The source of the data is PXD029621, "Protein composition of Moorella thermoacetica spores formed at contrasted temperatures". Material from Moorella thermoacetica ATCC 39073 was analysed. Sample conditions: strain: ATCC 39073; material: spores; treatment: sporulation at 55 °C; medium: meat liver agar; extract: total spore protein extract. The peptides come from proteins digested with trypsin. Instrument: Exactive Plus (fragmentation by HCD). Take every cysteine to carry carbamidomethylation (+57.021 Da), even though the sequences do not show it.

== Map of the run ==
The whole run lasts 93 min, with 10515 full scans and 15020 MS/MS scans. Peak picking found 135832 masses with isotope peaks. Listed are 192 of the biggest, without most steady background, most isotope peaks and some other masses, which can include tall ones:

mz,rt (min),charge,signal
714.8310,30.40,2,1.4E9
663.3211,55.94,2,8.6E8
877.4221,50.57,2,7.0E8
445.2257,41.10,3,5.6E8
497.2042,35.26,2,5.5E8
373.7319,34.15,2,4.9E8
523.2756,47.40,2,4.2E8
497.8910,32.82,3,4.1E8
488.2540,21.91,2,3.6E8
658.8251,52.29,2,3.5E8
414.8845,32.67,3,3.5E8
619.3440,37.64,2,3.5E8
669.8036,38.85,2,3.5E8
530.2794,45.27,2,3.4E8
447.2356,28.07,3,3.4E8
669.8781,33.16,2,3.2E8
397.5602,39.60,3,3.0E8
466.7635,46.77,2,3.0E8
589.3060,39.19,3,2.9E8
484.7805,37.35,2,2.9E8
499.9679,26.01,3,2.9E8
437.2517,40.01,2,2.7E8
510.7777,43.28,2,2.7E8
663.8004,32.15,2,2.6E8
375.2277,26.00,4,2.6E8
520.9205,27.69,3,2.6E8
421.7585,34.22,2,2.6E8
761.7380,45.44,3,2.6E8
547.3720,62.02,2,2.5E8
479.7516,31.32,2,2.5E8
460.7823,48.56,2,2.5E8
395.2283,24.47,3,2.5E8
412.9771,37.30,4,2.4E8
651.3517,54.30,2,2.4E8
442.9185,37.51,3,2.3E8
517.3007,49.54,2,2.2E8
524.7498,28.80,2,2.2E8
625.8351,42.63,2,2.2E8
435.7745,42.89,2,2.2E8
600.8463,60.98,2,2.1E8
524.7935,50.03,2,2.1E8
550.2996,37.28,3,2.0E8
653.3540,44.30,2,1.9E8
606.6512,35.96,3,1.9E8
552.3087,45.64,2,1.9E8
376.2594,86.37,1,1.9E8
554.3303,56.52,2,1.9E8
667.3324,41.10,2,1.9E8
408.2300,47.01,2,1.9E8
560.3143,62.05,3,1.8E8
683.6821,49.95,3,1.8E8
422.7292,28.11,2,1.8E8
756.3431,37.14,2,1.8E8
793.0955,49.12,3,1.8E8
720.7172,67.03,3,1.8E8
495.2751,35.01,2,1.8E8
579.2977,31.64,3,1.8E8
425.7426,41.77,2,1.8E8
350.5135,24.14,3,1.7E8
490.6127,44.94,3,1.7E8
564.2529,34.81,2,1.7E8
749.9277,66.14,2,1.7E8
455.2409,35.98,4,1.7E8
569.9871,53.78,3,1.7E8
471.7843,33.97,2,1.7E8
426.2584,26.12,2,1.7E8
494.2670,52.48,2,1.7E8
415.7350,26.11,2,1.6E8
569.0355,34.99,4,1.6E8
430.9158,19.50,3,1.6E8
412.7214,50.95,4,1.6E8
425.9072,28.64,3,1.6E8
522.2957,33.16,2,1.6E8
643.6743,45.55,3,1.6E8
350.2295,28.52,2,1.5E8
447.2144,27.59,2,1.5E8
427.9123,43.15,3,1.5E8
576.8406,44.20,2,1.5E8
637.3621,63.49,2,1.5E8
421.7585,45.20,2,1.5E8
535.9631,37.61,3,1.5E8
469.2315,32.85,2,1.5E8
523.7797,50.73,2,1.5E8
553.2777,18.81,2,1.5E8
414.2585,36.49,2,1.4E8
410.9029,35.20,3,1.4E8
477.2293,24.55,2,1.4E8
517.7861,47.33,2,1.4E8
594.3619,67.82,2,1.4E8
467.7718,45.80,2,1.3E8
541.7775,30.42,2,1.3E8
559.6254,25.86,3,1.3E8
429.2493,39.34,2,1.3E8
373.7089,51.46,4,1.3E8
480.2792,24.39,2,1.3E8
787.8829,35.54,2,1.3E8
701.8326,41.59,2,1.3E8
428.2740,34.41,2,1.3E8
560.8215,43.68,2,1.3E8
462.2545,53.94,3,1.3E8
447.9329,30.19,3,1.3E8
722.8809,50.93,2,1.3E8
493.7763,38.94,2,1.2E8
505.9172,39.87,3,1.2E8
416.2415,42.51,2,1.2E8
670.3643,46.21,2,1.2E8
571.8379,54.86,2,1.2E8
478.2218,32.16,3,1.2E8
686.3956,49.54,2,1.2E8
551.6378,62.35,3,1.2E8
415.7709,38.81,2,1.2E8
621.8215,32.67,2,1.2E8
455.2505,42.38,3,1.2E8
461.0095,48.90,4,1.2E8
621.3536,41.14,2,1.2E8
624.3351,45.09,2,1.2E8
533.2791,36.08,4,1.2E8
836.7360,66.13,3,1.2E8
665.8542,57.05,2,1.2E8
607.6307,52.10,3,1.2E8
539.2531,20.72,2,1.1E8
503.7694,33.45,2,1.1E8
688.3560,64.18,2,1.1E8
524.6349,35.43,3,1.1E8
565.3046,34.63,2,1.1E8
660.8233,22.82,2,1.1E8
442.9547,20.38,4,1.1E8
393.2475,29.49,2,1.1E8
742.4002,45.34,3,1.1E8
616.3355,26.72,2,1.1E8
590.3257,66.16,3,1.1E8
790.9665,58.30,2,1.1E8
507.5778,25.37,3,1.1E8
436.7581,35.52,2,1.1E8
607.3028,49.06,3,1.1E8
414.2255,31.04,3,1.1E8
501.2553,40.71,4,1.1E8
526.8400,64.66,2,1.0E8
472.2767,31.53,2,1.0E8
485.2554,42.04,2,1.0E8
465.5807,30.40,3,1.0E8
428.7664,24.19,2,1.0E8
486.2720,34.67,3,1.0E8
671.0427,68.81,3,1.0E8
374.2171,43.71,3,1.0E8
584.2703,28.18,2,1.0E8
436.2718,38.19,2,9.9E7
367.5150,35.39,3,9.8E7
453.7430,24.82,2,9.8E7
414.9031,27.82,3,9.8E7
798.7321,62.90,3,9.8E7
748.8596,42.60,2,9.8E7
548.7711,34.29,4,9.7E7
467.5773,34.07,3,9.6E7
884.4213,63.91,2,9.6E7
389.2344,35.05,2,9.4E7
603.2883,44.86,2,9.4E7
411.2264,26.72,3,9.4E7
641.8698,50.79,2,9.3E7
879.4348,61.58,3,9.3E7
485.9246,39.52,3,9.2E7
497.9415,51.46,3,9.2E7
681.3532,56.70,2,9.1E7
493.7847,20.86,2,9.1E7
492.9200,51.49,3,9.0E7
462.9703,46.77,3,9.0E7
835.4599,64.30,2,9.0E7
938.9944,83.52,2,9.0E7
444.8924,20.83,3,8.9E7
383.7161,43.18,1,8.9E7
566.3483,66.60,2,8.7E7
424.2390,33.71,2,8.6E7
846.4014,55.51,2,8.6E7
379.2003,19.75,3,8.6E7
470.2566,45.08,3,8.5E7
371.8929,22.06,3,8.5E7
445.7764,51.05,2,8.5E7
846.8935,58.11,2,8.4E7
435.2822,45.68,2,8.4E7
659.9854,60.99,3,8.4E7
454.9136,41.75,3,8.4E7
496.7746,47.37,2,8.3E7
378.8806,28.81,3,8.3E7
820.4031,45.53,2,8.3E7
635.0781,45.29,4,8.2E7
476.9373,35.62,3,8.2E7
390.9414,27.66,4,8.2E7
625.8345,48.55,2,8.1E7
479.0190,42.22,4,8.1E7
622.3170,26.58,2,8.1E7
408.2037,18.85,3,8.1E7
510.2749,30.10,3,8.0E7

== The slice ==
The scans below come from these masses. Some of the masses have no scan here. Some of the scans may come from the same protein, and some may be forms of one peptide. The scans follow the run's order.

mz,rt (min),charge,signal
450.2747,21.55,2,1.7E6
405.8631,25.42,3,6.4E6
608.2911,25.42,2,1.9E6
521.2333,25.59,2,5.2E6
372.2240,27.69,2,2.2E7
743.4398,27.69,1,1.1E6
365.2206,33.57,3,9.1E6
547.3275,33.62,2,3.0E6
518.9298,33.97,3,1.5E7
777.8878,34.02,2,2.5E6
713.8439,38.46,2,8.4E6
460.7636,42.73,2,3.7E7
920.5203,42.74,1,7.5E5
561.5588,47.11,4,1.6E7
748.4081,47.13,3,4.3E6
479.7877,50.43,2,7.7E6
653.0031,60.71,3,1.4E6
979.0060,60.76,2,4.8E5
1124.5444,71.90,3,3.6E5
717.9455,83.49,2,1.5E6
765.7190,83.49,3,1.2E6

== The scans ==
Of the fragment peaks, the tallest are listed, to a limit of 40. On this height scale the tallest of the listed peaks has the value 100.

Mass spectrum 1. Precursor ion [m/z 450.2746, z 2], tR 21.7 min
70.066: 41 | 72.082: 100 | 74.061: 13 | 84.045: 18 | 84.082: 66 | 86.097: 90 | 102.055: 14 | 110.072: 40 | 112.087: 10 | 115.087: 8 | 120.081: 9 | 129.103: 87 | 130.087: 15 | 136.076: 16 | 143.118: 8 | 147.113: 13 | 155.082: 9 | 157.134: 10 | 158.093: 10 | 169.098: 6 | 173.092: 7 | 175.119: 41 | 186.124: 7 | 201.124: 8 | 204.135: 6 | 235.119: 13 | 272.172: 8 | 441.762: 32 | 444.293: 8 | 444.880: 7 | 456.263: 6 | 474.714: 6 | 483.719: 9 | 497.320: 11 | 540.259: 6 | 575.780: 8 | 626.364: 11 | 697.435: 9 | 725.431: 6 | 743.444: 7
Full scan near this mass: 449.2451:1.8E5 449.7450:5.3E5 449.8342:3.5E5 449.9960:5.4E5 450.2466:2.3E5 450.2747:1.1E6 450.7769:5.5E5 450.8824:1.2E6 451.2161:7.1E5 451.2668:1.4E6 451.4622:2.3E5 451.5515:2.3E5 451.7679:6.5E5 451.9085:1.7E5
Possible sequences:
1. RAVELGVR | 0.99
Peak labels: 72.082 is V immonium, 86.097 is L/I immonium, 175.119 is y1+, 441.762 is prec-NH3++, 84.045 is E-H2O immonium, 102.055 is E immonium, 626.364 is b6+, 158.093 is y1-NH3+, 112.087 is R-NH3 immonium, 697.435 is a7+, 444.293 is y4+, 743.444 is y7+, 725.431 is b7+

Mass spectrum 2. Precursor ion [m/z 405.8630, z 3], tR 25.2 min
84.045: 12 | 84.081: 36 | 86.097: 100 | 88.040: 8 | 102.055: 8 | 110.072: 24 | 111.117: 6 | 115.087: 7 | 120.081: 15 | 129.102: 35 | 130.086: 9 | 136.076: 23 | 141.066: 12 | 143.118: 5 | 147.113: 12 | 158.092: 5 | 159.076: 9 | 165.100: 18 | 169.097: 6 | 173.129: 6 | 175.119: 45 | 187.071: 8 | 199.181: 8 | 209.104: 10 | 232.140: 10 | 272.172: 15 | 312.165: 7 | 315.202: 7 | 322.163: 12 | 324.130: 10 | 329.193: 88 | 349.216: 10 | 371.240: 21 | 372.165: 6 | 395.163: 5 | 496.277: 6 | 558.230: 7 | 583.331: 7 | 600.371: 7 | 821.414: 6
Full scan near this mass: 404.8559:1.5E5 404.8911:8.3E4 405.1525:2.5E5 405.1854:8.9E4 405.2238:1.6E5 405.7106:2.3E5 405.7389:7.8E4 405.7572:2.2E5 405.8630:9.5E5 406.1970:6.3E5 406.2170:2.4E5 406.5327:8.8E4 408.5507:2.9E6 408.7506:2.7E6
Possible sequences:
1. ADAHYLTDPGR | 0.99
Peak labels: 86.097 is L/I immonium, 329.193 is y3+, 175.119 is y1+, 110.072 is H immonium, 136.076 is Y immonium, 165.100 is y3++, 232.140 is y2+, 209.104 is internal AH, 324.130 is internal DAH, 159.076 is a2+, 88.040 is D immonium, 187.071 is b2+, 558.230 is b5+, 312.165 is y3-NH3+, 821.414 is y7+, 372.165 is internal AHY, 395.163 is b4+, 158.092 is y1-NH3+

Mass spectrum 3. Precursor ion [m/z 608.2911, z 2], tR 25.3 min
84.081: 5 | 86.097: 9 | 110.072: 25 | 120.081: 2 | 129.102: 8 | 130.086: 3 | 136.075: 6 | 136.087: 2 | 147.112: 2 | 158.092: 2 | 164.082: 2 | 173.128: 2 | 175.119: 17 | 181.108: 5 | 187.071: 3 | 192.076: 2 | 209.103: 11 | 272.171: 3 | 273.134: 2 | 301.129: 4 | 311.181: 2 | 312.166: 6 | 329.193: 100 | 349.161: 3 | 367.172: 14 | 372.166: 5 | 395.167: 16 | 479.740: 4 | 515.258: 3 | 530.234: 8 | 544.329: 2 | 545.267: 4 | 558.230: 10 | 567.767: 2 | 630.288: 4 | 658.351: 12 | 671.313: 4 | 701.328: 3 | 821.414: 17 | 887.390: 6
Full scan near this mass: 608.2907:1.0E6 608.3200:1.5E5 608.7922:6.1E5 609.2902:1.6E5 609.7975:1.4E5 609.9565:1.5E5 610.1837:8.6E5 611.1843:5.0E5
The same neutral mass as scan 2, in a different charge state and at about the same time. The peaks in common include scan 2's b2+, b4+, b5+, y1+, y3+ and y7+.
Possible sequences:
1. ADAHYLTDPGR | 0.99
Peak labels: 329.193 is y3+, 110.072 is H immonium, 821.414 is y7+, 175.119 is y1+, 395.167 is b4+, 367.172 is a4+, 658.351 is y6+, 209.103 is internal AH, 558.230 is b5+, 86.097 is L/I immonium, 530.234 is a5+, 312.166 is y3-NH3+, 887.390 is b8+, 136.075 is Y immonium, 372.166 is internal AHY, 181.108 is internal AH-CO, 671.313 is b6+, 479.740 is y8++, 545.267 is y5+, 301.129 is internal HY, 187.071 is b2+, 515.258 is y9++, 273.134 is y5++, 158.092 is y1-NH3+, 311.181 is y3-H2O+

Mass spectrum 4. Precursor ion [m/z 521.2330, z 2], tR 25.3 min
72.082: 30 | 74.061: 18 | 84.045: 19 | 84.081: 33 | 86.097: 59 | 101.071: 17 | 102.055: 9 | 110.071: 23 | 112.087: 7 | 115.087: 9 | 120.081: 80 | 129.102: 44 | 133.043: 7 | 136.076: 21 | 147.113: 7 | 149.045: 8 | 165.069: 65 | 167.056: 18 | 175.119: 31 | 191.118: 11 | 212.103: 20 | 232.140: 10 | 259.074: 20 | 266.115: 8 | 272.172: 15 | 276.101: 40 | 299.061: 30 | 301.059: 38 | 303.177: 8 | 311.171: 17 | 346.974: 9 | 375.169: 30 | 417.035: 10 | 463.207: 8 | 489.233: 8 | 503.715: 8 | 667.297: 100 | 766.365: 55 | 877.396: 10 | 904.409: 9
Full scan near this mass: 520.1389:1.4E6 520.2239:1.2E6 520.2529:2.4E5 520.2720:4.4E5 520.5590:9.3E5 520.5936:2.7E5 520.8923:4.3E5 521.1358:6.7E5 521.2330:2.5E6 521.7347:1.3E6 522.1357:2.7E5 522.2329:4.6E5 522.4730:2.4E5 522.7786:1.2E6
Possible sequences:
1. M(ox)QVFGCAGR | 0.99
Peak labels: 667.297 is y6+, 120.081 is F immonium, 766.365 is y7+, 276.101 is b2+, 175.119 is y1+, 72.082 is V immonium, 375.169 is b3+, 212.103 is b2-CH4SO+, 259.074 is b2-NH3+, 84.045 is Q-NH3 immonium, 101.071 is Q immonium, 311.171 is b3-CH4SO+, 877.396 is y8-NH3+, 232.140 is y2+, 489.233 is prec-CH4SO++, 463.207 is y4+, 303.177 is y3+, 112.087 is R-NH3 immonium, 133.043 is C(cam) immonium

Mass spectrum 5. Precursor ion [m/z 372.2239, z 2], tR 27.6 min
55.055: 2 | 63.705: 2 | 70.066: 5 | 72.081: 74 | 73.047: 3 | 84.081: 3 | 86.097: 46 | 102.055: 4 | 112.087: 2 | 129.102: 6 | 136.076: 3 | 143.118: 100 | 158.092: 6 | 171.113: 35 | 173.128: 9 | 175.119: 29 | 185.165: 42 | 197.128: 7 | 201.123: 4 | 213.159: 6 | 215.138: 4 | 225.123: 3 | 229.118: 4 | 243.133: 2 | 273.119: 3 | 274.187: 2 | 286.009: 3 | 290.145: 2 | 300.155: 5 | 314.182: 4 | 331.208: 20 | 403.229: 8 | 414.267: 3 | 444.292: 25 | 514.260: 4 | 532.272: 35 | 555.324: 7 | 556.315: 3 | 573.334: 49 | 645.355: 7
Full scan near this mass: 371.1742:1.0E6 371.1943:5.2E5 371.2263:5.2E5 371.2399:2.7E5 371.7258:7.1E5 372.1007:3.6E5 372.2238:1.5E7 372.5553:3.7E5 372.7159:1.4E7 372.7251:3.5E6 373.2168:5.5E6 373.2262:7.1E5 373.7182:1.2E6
Possible sequences:
1. AVELGVR | 0.99
Peak labels: 143.118 is a2+, 72.081 is V immonium, 573.334 is y5+, 86.097 is L/I immonium, 171.113 is b2+, 175.119 is y1+, 444.292 is y4+, 331.208 is y3+, 555.324 is y5-H2O+, 158.092 is y1-NH3+, 300.155 is b3+, 215.138 is internal EL-CO, 229.118 is internal VE, 314.182 is y3-NH3+, 201.123 is internal VE-CO, 102.055 is E immonium, 225.123 is internal EL-H2O, 274.187 is y2+, 243.133 is internal EL, 112.087 is R-NH3 immonium

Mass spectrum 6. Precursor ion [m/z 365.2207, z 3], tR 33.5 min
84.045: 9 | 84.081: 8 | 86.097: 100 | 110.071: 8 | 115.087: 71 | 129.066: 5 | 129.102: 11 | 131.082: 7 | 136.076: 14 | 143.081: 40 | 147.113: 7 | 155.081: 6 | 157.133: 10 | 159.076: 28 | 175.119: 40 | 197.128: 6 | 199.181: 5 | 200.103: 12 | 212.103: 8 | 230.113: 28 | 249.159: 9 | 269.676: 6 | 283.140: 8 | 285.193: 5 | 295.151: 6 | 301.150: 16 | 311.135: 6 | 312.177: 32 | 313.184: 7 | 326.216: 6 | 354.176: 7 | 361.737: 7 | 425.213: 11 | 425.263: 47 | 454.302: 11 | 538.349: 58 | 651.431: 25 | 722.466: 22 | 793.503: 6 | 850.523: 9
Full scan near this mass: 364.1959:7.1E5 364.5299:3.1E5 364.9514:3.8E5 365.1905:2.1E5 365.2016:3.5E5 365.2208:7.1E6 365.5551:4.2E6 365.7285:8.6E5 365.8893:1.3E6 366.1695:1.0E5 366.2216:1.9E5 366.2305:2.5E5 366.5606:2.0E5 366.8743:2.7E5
Possible sequences:
1. AATGAAILIHR | 0.99
Peak labels: 86.097 is L/I immonium, 115.087 is a2+, 538.349 is y4+, 425.263 is y3+, 143.081 is b2+, 175.119 is y1+, 312.177 is y2+, 230.113 is internal ATG, 159.076 is internal TG, 651.431 is y5+, 722.466 is y6+, 301.150 is b4+, 200.103 is internal GAA, 425.213 is b6-H2O+, 850.523 is y8+, 110.071 is H immonium, 283.140 is b4-H2O+, 212.103 is internal ATG-H2O, 131.082 is internal TG-CO, 361.737 is y6++, 313.184 is internal GAAI, 354.176 is b5-H2O+, 326.216 is y5++, 793.503 is y7+, 269.676 is y4++, 295.151 is y2-NH3+, 129.066 is internal GA

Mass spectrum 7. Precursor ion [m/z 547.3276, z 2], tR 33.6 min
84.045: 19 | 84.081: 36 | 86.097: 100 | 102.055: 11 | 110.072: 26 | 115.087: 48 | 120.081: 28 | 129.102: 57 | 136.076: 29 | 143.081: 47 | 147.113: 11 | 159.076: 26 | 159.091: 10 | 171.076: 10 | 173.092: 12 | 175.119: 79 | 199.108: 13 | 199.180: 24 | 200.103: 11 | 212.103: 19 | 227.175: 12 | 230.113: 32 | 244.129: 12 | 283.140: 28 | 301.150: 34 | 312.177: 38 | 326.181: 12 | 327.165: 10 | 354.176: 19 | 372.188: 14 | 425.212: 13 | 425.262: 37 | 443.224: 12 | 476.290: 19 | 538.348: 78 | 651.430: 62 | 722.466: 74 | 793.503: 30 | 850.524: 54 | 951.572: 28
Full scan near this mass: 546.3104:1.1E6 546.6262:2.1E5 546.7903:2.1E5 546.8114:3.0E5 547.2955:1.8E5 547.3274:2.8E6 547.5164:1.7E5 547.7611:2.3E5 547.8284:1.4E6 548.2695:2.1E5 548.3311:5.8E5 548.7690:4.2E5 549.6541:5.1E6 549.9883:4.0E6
The same neutral mass as scan 6, at another charge and at about the same time. Recurring here: that scan's y1+, y2+, y3+, y4+, y5+, y6+, y7+ and y8+.
Possible sequences:
1. AATGAAILIHR | 0.99
Peak labels: 86.097 is L/I immonium, 175.119 is y1+, 538.348 is y4+, 722.466 is y6+, 651.430 is y5+, 850.524 is y8+, 115.087 is a2+, 143.081 is b2+, 312.177 is y2+, 425.262 is y3+, 301.150 is b4+, 230.113 is internal ATG, 793.503 is y7+, 283.140 is b4-H2O+, 951.572 is y9+, 110.072 is H immonium, 159.076 is internal TG, 199.180 is internal IL-CO, 476.290 is y9++, 212.103 is internal ATG-H2O, 354.176 is b5-H2O+, 372.188 is b5+, 425.212 is b6-H2O+, 227.175 is internal IL, 244.129 is b3+, 443.224 is b6+, 173.092 is internal AT, 200.103 is internal GAA

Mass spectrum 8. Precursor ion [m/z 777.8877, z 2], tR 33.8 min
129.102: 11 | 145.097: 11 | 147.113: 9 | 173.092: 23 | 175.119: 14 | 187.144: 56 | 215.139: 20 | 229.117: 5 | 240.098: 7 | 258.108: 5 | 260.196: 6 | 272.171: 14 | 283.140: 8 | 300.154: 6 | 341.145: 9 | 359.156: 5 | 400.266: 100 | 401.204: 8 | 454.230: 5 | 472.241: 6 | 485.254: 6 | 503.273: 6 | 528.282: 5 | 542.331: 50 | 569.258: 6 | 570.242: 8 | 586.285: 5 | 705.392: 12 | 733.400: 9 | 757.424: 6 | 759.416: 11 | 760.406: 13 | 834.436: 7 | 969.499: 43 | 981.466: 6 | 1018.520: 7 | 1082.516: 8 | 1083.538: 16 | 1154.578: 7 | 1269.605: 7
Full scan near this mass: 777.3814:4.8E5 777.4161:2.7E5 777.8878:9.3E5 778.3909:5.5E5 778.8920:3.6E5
Possible sequences:
1. TALDANPDEIDPRK | 0.90
Peak labels: 400.266 is y3+, 969.499 is y8+, 173.092 is b2+, 1083.538 is y9+, 129.102 is y1-H2O+, 145.097 is a2+, 147.113 is y1+, 283.140 is internal ANP, 401.204 is b4+, 570.242 is internal PDEID, 1269.605 is y11+, 1154.578 is y10+, 472.241 is b5+, 757.424 is y6+, 485.254 is y8++, 300.154 is internal ALD, 569.258 is b6-NH3+, 586.285 is b6+, 454.230 is b5-H2O+, 229.117 is internal LD

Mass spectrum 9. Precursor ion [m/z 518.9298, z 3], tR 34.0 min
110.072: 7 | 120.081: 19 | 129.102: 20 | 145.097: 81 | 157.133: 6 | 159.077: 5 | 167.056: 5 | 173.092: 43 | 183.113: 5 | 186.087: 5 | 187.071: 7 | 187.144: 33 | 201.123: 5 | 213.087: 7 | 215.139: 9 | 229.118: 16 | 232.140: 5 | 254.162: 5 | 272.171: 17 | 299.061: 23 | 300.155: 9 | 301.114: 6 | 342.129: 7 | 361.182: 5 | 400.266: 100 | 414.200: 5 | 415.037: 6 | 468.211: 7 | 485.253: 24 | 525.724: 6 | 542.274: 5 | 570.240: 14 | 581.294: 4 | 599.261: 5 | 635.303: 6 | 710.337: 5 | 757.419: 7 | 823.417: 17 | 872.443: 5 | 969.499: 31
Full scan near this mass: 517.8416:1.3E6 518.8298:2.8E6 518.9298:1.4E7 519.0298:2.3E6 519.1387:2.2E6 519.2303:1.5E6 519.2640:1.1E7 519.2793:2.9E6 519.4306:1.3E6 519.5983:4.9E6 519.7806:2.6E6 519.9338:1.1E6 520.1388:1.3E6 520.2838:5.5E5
Same neutral mass as scan 8, at another charge and at about the same time. Recurring here: that scan's b2+, y3+, y6+, y8+ and y8++.
Possible sequences:
1. TALDANPDEIDPRK | 0.99
Peak labels: 400.266 is y3+, 145.097 is a2+, 173.092 is b2+, 969.499 is y8+, 485.253 is y8++, 129.102 is y1-H2O+, 229.118 is internal LD, 570.240 is internal PDEID, 300.155 is internal ALD, 342.129 is internal PDE, 187.071 is internal DA, 757.419 is y6+, 213.087 is internal PD, 301.114 is internal DAN, 635.303 is y11++, 542.274 is y9++, 254.162 is internal PR, 201.123 is internal LD-CO, 414.200 is internal LDAN, 159.077 is internal DA-CO, 186.087 is internal AN, 872.443 is y7+

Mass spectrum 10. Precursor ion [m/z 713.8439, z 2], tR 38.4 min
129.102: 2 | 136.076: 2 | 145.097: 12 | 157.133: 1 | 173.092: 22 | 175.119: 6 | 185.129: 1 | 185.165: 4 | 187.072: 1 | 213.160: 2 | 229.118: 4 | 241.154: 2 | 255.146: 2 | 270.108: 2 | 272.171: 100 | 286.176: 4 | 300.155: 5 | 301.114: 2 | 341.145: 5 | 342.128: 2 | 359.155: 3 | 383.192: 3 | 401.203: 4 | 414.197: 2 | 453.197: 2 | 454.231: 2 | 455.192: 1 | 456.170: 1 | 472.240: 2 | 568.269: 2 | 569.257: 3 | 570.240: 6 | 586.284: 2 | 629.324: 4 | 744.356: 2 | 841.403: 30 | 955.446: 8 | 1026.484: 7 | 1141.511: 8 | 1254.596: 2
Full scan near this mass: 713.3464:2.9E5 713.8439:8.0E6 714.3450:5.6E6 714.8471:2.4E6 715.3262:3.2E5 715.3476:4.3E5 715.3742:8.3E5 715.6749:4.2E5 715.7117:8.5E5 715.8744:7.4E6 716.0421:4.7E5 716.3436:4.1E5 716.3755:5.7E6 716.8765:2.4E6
Compared with scan 8, this peptide measures about 128.09 Da lighter. The peaks in common include scan 8's b2+, b4+, b5+ and b6+. Moved by the same mass: that scan's y3+ to 272.171 (y2+ here), y6+ to 629.324 (y5+ here), y8+ to 841.403 (y7+ here), y9+ to 955.446 (y8+ here), y10+ to 1026.484 (y9+ here).
Possible sequences:
1. TALDANPDEIDPR | 0.99
Peak labels: 272.171 is y2+, 841.403 is y7+, 173.092 is b2+, 145.097 is a2+, 955.446 is y8+, 1141.511 is y10+, 1026.484 is y9+, 570.240 is internal PDEID, 175.119 is y1+, 300.155 is internal ALD, 229.118 is internal LD, 629.324 is y5+, 401.203 is b4+, 286.176 is b3+, 569.257 is b6-NH3+, 383.192 is b4-H2O+, 472.240 is b5+, 414.197 is internal LDAN, 1254.596 is y11+, 454.231 is b5-H2O+, 586.284 is b6+, 568.269 is b6-H2O+, 255.146 is y2-NH3+, 744.356 is y6+, 342.128 is internal PDE, 301.114 is internal DAN, 187.072 is internal DA, 185.129 is internal AL, 456.170 is internal NPDE, 157.133 is internal AL-CO

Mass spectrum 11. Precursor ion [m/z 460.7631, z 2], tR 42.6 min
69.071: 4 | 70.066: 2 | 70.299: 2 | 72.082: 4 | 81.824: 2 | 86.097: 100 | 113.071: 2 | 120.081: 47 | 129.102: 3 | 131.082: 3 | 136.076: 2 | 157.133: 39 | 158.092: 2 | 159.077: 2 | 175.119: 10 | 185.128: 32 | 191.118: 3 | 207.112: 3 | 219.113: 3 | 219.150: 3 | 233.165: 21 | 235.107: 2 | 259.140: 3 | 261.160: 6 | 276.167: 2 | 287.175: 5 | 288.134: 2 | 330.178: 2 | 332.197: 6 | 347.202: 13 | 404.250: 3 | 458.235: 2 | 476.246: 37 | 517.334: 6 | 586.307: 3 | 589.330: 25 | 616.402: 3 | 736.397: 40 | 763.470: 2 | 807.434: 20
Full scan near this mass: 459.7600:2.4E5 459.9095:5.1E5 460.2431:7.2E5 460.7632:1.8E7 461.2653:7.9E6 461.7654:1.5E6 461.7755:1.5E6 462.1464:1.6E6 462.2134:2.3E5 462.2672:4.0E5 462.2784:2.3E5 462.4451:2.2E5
Possible sequences:
1. IAFIEATR | 0.99
Peak labels: 86.097 is L/I immonium, 120.081 is F immonium, 736.397 is y6+, 157.133 is a2+, 476.246 is y4+, 185.128 is b2+, 589.330 is y5+, 233.165 is internal FI-CO, 807.434 is y7+, 347.202 is y3+, 175.119 is y1+, 332.197 is b3+, 261.160 is internal FI, 191.118 is internal AF-CO, 219.113 is internal AF, 259.140 is y2-NH3+, 458.235 is y4-H2O+, 276.167 is y2+, 330.178 is y3-NH3+, 158.092 is y1-NH3+
Further peaks fit a co-eluting peptide: GTFVIGTVK [z=2] - 159.077 is b2+, 404.250 is y4+, 517.334 is y5+, 616.402 is y6+, 763.470 is y7+

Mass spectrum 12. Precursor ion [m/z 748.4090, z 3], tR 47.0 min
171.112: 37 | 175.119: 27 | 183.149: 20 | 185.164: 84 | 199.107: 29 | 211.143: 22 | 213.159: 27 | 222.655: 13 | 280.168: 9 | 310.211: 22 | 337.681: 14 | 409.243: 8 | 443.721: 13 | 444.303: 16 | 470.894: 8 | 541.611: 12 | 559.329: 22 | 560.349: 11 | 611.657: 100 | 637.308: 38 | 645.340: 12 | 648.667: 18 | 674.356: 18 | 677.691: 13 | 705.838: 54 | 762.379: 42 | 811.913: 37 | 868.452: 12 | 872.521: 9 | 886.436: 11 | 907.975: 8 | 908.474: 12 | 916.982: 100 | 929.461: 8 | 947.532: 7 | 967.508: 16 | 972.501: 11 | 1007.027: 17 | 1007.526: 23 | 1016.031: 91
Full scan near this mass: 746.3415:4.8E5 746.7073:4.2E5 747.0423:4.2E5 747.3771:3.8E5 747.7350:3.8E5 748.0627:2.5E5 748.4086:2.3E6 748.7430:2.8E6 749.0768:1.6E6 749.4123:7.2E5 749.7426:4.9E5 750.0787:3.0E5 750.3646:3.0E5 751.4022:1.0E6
Possible sequences:
1. LVPTPIVLHGSSGVPDDDIRR | 0.99
Peak labels: 916.982 is y17++, 1016.031 is y19++, 185.164 is a2+, 705.838 is y13++, 762.379 is y14++, 637.308 is y12++, 171.112 is internal PT-CO, 811.913 is y15++, 199.107 is internal PT, 175.119 is y1+, 213.159 is b2+, 1007.526 is y19-NH3++, 310.211 is b3+, 559.329 is y4+, 211.143 is internal PI, 183.149 is internal PI-CO, 674.356 is y5+, 1007.027 is y19-H2O++, 444.303 is y3+, 967.508 is y18++, 337.681 is y5++, 443.721 is y7++, 677.691 is y19+++, 222.655 is y3++, 868.452 is y16++, 908.474 is y17-NH3++, 645.340 is y18+++, 886.436 is y7+, 280.168 is y4++, 907.975 is y17-H2O++, 409.243 is internal PTPI

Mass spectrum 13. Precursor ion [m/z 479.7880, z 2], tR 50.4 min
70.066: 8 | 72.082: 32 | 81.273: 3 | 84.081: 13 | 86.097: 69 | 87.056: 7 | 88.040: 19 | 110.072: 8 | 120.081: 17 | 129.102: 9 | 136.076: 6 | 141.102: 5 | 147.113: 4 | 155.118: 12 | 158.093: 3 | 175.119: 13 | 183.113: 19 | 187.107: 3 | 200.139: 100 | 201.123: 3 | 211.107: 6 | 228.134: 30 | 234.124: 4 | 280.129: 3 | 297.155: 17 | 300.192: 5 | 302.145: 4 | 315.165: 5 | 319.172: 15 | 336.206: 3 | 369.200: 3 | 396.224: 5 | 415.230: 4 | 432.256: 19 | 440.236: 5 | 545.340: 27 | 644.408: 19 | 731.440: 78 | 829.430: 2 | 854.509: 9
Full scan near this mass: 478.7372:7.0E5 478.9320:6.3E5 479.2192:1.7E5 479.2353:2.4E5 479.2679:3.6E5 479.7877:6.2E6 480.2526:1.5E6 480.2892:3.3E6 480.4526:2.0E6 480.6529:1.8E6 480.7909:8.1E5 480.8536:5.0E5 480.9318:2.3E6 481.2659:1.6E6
Possible sequences:
1. NLSVLLGSR | 0.99
Peak labels: 200.139 is a2+, 731.440 is y7+, 86.097 is L/I immonium, 72.082 is V immonium, 228.134 is b2+, 545.340 is y5+, 644.408 is y6+, 432.256 is y4+, 183.113 is internal LS-H2O, 297.155 is b3-H2O+, 319.172 is y3+, 175.119 is y1+, 87.056 is a1+, 211.107 is b2-NH3+, 396.224 is b4-H2O+, 315.165 is b3+, 300.192 is internal LSV, 415.230 is y4-NH3+, 302.145 is y3-NH3+, 187.107 is internal SV, 201.123 is internal LS, 158.093 is y1-NH3+

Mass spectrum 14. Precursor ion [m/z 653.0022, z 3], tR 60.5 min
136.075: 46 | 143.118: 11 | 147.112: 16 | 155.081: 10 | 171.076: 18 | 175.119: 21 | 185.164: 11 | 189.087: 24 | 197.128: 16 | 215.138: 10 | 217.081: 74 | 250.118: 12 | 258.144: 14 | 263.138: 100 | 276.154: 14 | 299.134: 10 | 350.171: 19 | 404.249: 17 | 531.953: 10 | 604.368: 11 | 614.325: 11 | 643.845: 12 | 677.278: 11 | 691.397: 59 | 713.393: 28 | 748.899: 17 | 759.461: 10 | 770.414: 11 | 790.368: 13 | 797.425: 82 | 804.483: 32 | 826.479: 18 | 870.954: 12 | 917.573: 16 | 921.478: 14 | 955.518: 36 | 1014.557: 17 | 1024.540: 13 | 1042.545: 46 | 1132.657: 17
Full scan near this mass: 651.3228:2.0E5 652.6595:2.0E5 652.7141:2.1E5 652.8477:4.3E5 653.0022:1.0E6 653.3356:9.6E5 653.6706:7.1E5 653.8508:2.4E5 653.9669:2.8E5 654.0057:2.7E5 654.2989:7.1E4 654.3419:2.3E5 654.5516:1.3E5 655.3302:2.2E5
Possible sequences:
1. TDFPGGSYSQLISSIKEK | 0.99
Peak labels: 797.425 is y15++, 217.081 is b2+, 691.397 is y6+, 136.075 is Y immonium, 804.483 is y7+, 189.087 is a2+, 1132.657 is y10+, 748.899 is y14++, 404.249 is y3+, 147.112 is y1+, 258.144 is y2-H2O+, 276.154 is y2+, 870.954 is y16++, 604.368 is y5+, 531.953 is y15+++, 155.081 is internal PG, 299.134 is internal PGGS
Further peaks fit a co-eluting peptide: RDQTIVLESPF [z=2] - 263.138 is y2+, 350.171 is y3+, 614.325 is b5+, 713.393 is b6+, 826.479 is b7+, 955.518 is b8+, 1042.545 is b9+

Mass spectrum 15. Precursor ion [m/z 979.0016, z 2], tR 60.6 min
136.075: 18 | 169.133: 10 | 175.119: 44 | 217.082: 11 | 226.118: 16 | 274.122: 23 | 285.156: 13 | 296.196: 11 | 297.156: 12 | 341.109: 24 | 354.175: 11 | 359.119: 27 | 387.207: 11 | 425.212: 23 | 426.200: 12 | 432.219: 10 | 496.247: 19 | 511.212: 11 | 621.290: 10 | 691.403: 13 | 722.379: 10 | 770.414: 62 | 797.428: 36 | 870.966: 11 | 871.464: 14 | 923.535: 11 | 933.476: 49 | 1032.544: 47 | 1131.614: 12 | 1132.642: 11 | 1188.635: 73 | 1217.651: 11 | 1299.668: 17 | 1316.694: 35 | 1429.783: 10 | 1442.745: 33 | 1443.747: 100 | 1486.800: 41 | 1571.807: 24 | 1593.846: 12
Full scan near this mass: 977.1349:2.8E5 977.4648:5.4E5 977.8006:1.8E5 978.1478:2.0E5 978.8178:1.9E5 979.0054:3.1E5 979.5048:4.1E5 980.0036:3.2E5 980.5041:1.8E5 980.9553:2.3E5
Same neutral mass as scan 14, in a different charge state and at about the same time. The peaks in common include that scan's b2+, y6+, y10+, y15++ and y16++.
Possible sequences:
1. TDFPGGSYSQLISSIKEK | 0.60
Peak labels: 797.428 is y15++, 136.075 is Y immonium, 871.464 is y16++ isotope, 691.403 is y6+, 1593.846 is y15+, 870.966 is y16++, 217.082 is b2+, 1132.642 is y10+

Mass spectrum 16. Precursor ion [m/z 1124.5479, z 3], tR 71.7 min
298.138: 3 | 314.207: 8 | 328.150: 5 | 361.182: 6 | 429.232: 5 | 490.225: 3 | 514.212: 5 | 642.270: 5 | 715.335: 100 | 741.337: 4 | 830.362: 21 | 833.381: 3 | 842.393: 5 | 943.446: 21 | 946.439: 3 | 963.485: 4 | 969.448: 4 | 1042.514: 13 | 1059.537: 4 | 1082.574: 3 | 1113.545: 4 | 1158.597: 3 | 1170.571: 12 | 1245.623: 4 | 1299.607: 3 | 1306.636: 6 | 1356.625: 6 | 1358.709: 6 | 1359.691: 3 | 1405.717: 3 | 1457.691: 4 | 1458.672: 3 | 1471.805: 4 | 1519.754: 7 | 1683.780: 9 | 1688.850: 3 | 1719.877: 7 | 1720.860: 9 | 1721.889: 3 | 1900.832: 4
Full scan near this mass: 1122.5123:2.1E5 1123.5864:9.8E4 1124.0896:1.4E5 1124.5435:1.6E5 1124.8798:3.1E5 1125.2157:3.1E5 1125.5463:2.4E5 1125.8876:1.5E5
Possible sequences:
1. TLVVGPLGANCYLIGCPETGEGAVIDPGAEGER | 0.99
Peak labels: 715.335 is y7+, 943.446 is y9+, 830.362 is y8+, 1042.514 is y10+, 1170.571 is y12+, 1683.780 is y17+, 314.207 is b3+, 1356.625 is y14+, 361.182 is y3+, 1358.709 is b13+, 328.150 is internal PET, 514.212 is internal PETGE, 842.393 is y17++, 1245.623 is b12+, 1457.691 is y15+, 1900.832 is y19+, 1471.805 is b14+, 1113.545 is y11+, 1688.850 is b16+, 833.381 is y17-H2O++, 1299.607 is y13+, 490.225 is y4+

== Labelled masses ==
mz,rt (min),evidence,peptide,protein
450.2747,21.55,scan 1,RAVELGVR,Fructose-bisphosphate aldolase (Q2RFV3)
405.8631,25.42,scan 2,ADAHYLTDPGR,Beta-lactamase-like protein (Q2RHV9)
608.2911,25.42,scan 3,ADAHYLTDPGR,Beta-lactamase-like protein (Q2RHV9)
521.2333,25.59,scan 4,M(ox)QVFGCAGR,Fructose-bisphosphate aldolase (Q2RFV3)
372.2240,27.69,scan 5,AVELGVR,Fructose-bisphosphate aldolase (Q2RFV3)
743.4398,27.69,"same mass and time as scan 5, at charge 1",AVELGVR,Fructose-bisphosphate aldolase (Q2RFV3)
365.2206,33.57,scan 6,AATGAAILIHR,Beta-lactamase-like protein (Q2RHV9)
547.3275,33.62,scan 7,AATGAAILIHR,Beta-lactamase-like protein (Q2RHV9)
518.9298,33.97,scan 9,TALDANPDEIDPRK,Fructose-bisphosphate aldolase (Q2RFV3)
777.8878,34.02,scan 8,TALDANPDEIDPRK,Fructose-bisphosphate aldolase (Q2RFV3)
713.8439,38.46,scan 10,TALDANPDEIDPR,Fructose-bisphosphate aldolase (Q2RFV3)
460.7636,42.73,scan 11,IAFIEATR,Fructose-bisphosphate aldolase (Q2RFV3)
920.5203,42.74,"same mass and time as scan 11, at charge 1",IAFIEATR,Fructose-bisphosphate aldolase (Q2RFV3)
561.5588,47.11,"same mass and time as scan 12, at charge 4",LVPTPIVLHGSSGVPDDDIRR,Fructose-bisphosphate aldolase (Q2RFV3)
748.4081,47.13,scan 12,LVPTPIVLHGSSGVPDDDIRR,Fructose-bisphosphate aldolase (Q2RFV3)
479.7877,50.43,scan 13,NLSVLLGSR,Beta-lactamase-like protein (Q2RHV9)
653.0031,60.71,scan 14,TDFPGGSYSQLISSIKEK,Beta-lactamase-like protein (Q2RHV9)
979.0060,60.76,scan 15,TDFPGGSYSQLISSIKEK (uncertain),"Beta-lactamase-like protein (Q2RHV9), if the peptide is right"
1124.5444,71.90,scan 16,TLVVGPLGANCYLIGCPETGEGAVIDPGAEGER,Beta-lactamase-like protein (Q2RHV9)
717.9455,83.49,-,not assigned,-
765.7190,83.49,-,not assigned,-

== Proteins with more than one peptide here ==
- Scans 1, 4, 5, 8, 9, 10, 11 and 12: 7 peptides of Fructose-bisphosphate aldolase (Moth_2404, Q2RFV3). These scans cover residues 200-227, 237-258 and 275-283 of its 286 residues.
- Scans 2, 3, 6, 7, 13, 14 and 16: 5 peptides of Beta-lactamase-like protein (Moth_1678, Q2RHV9). These scans cover residues 5-37, 70-100 and 159-176 of its 207 residues. Scan 15 may belong here too.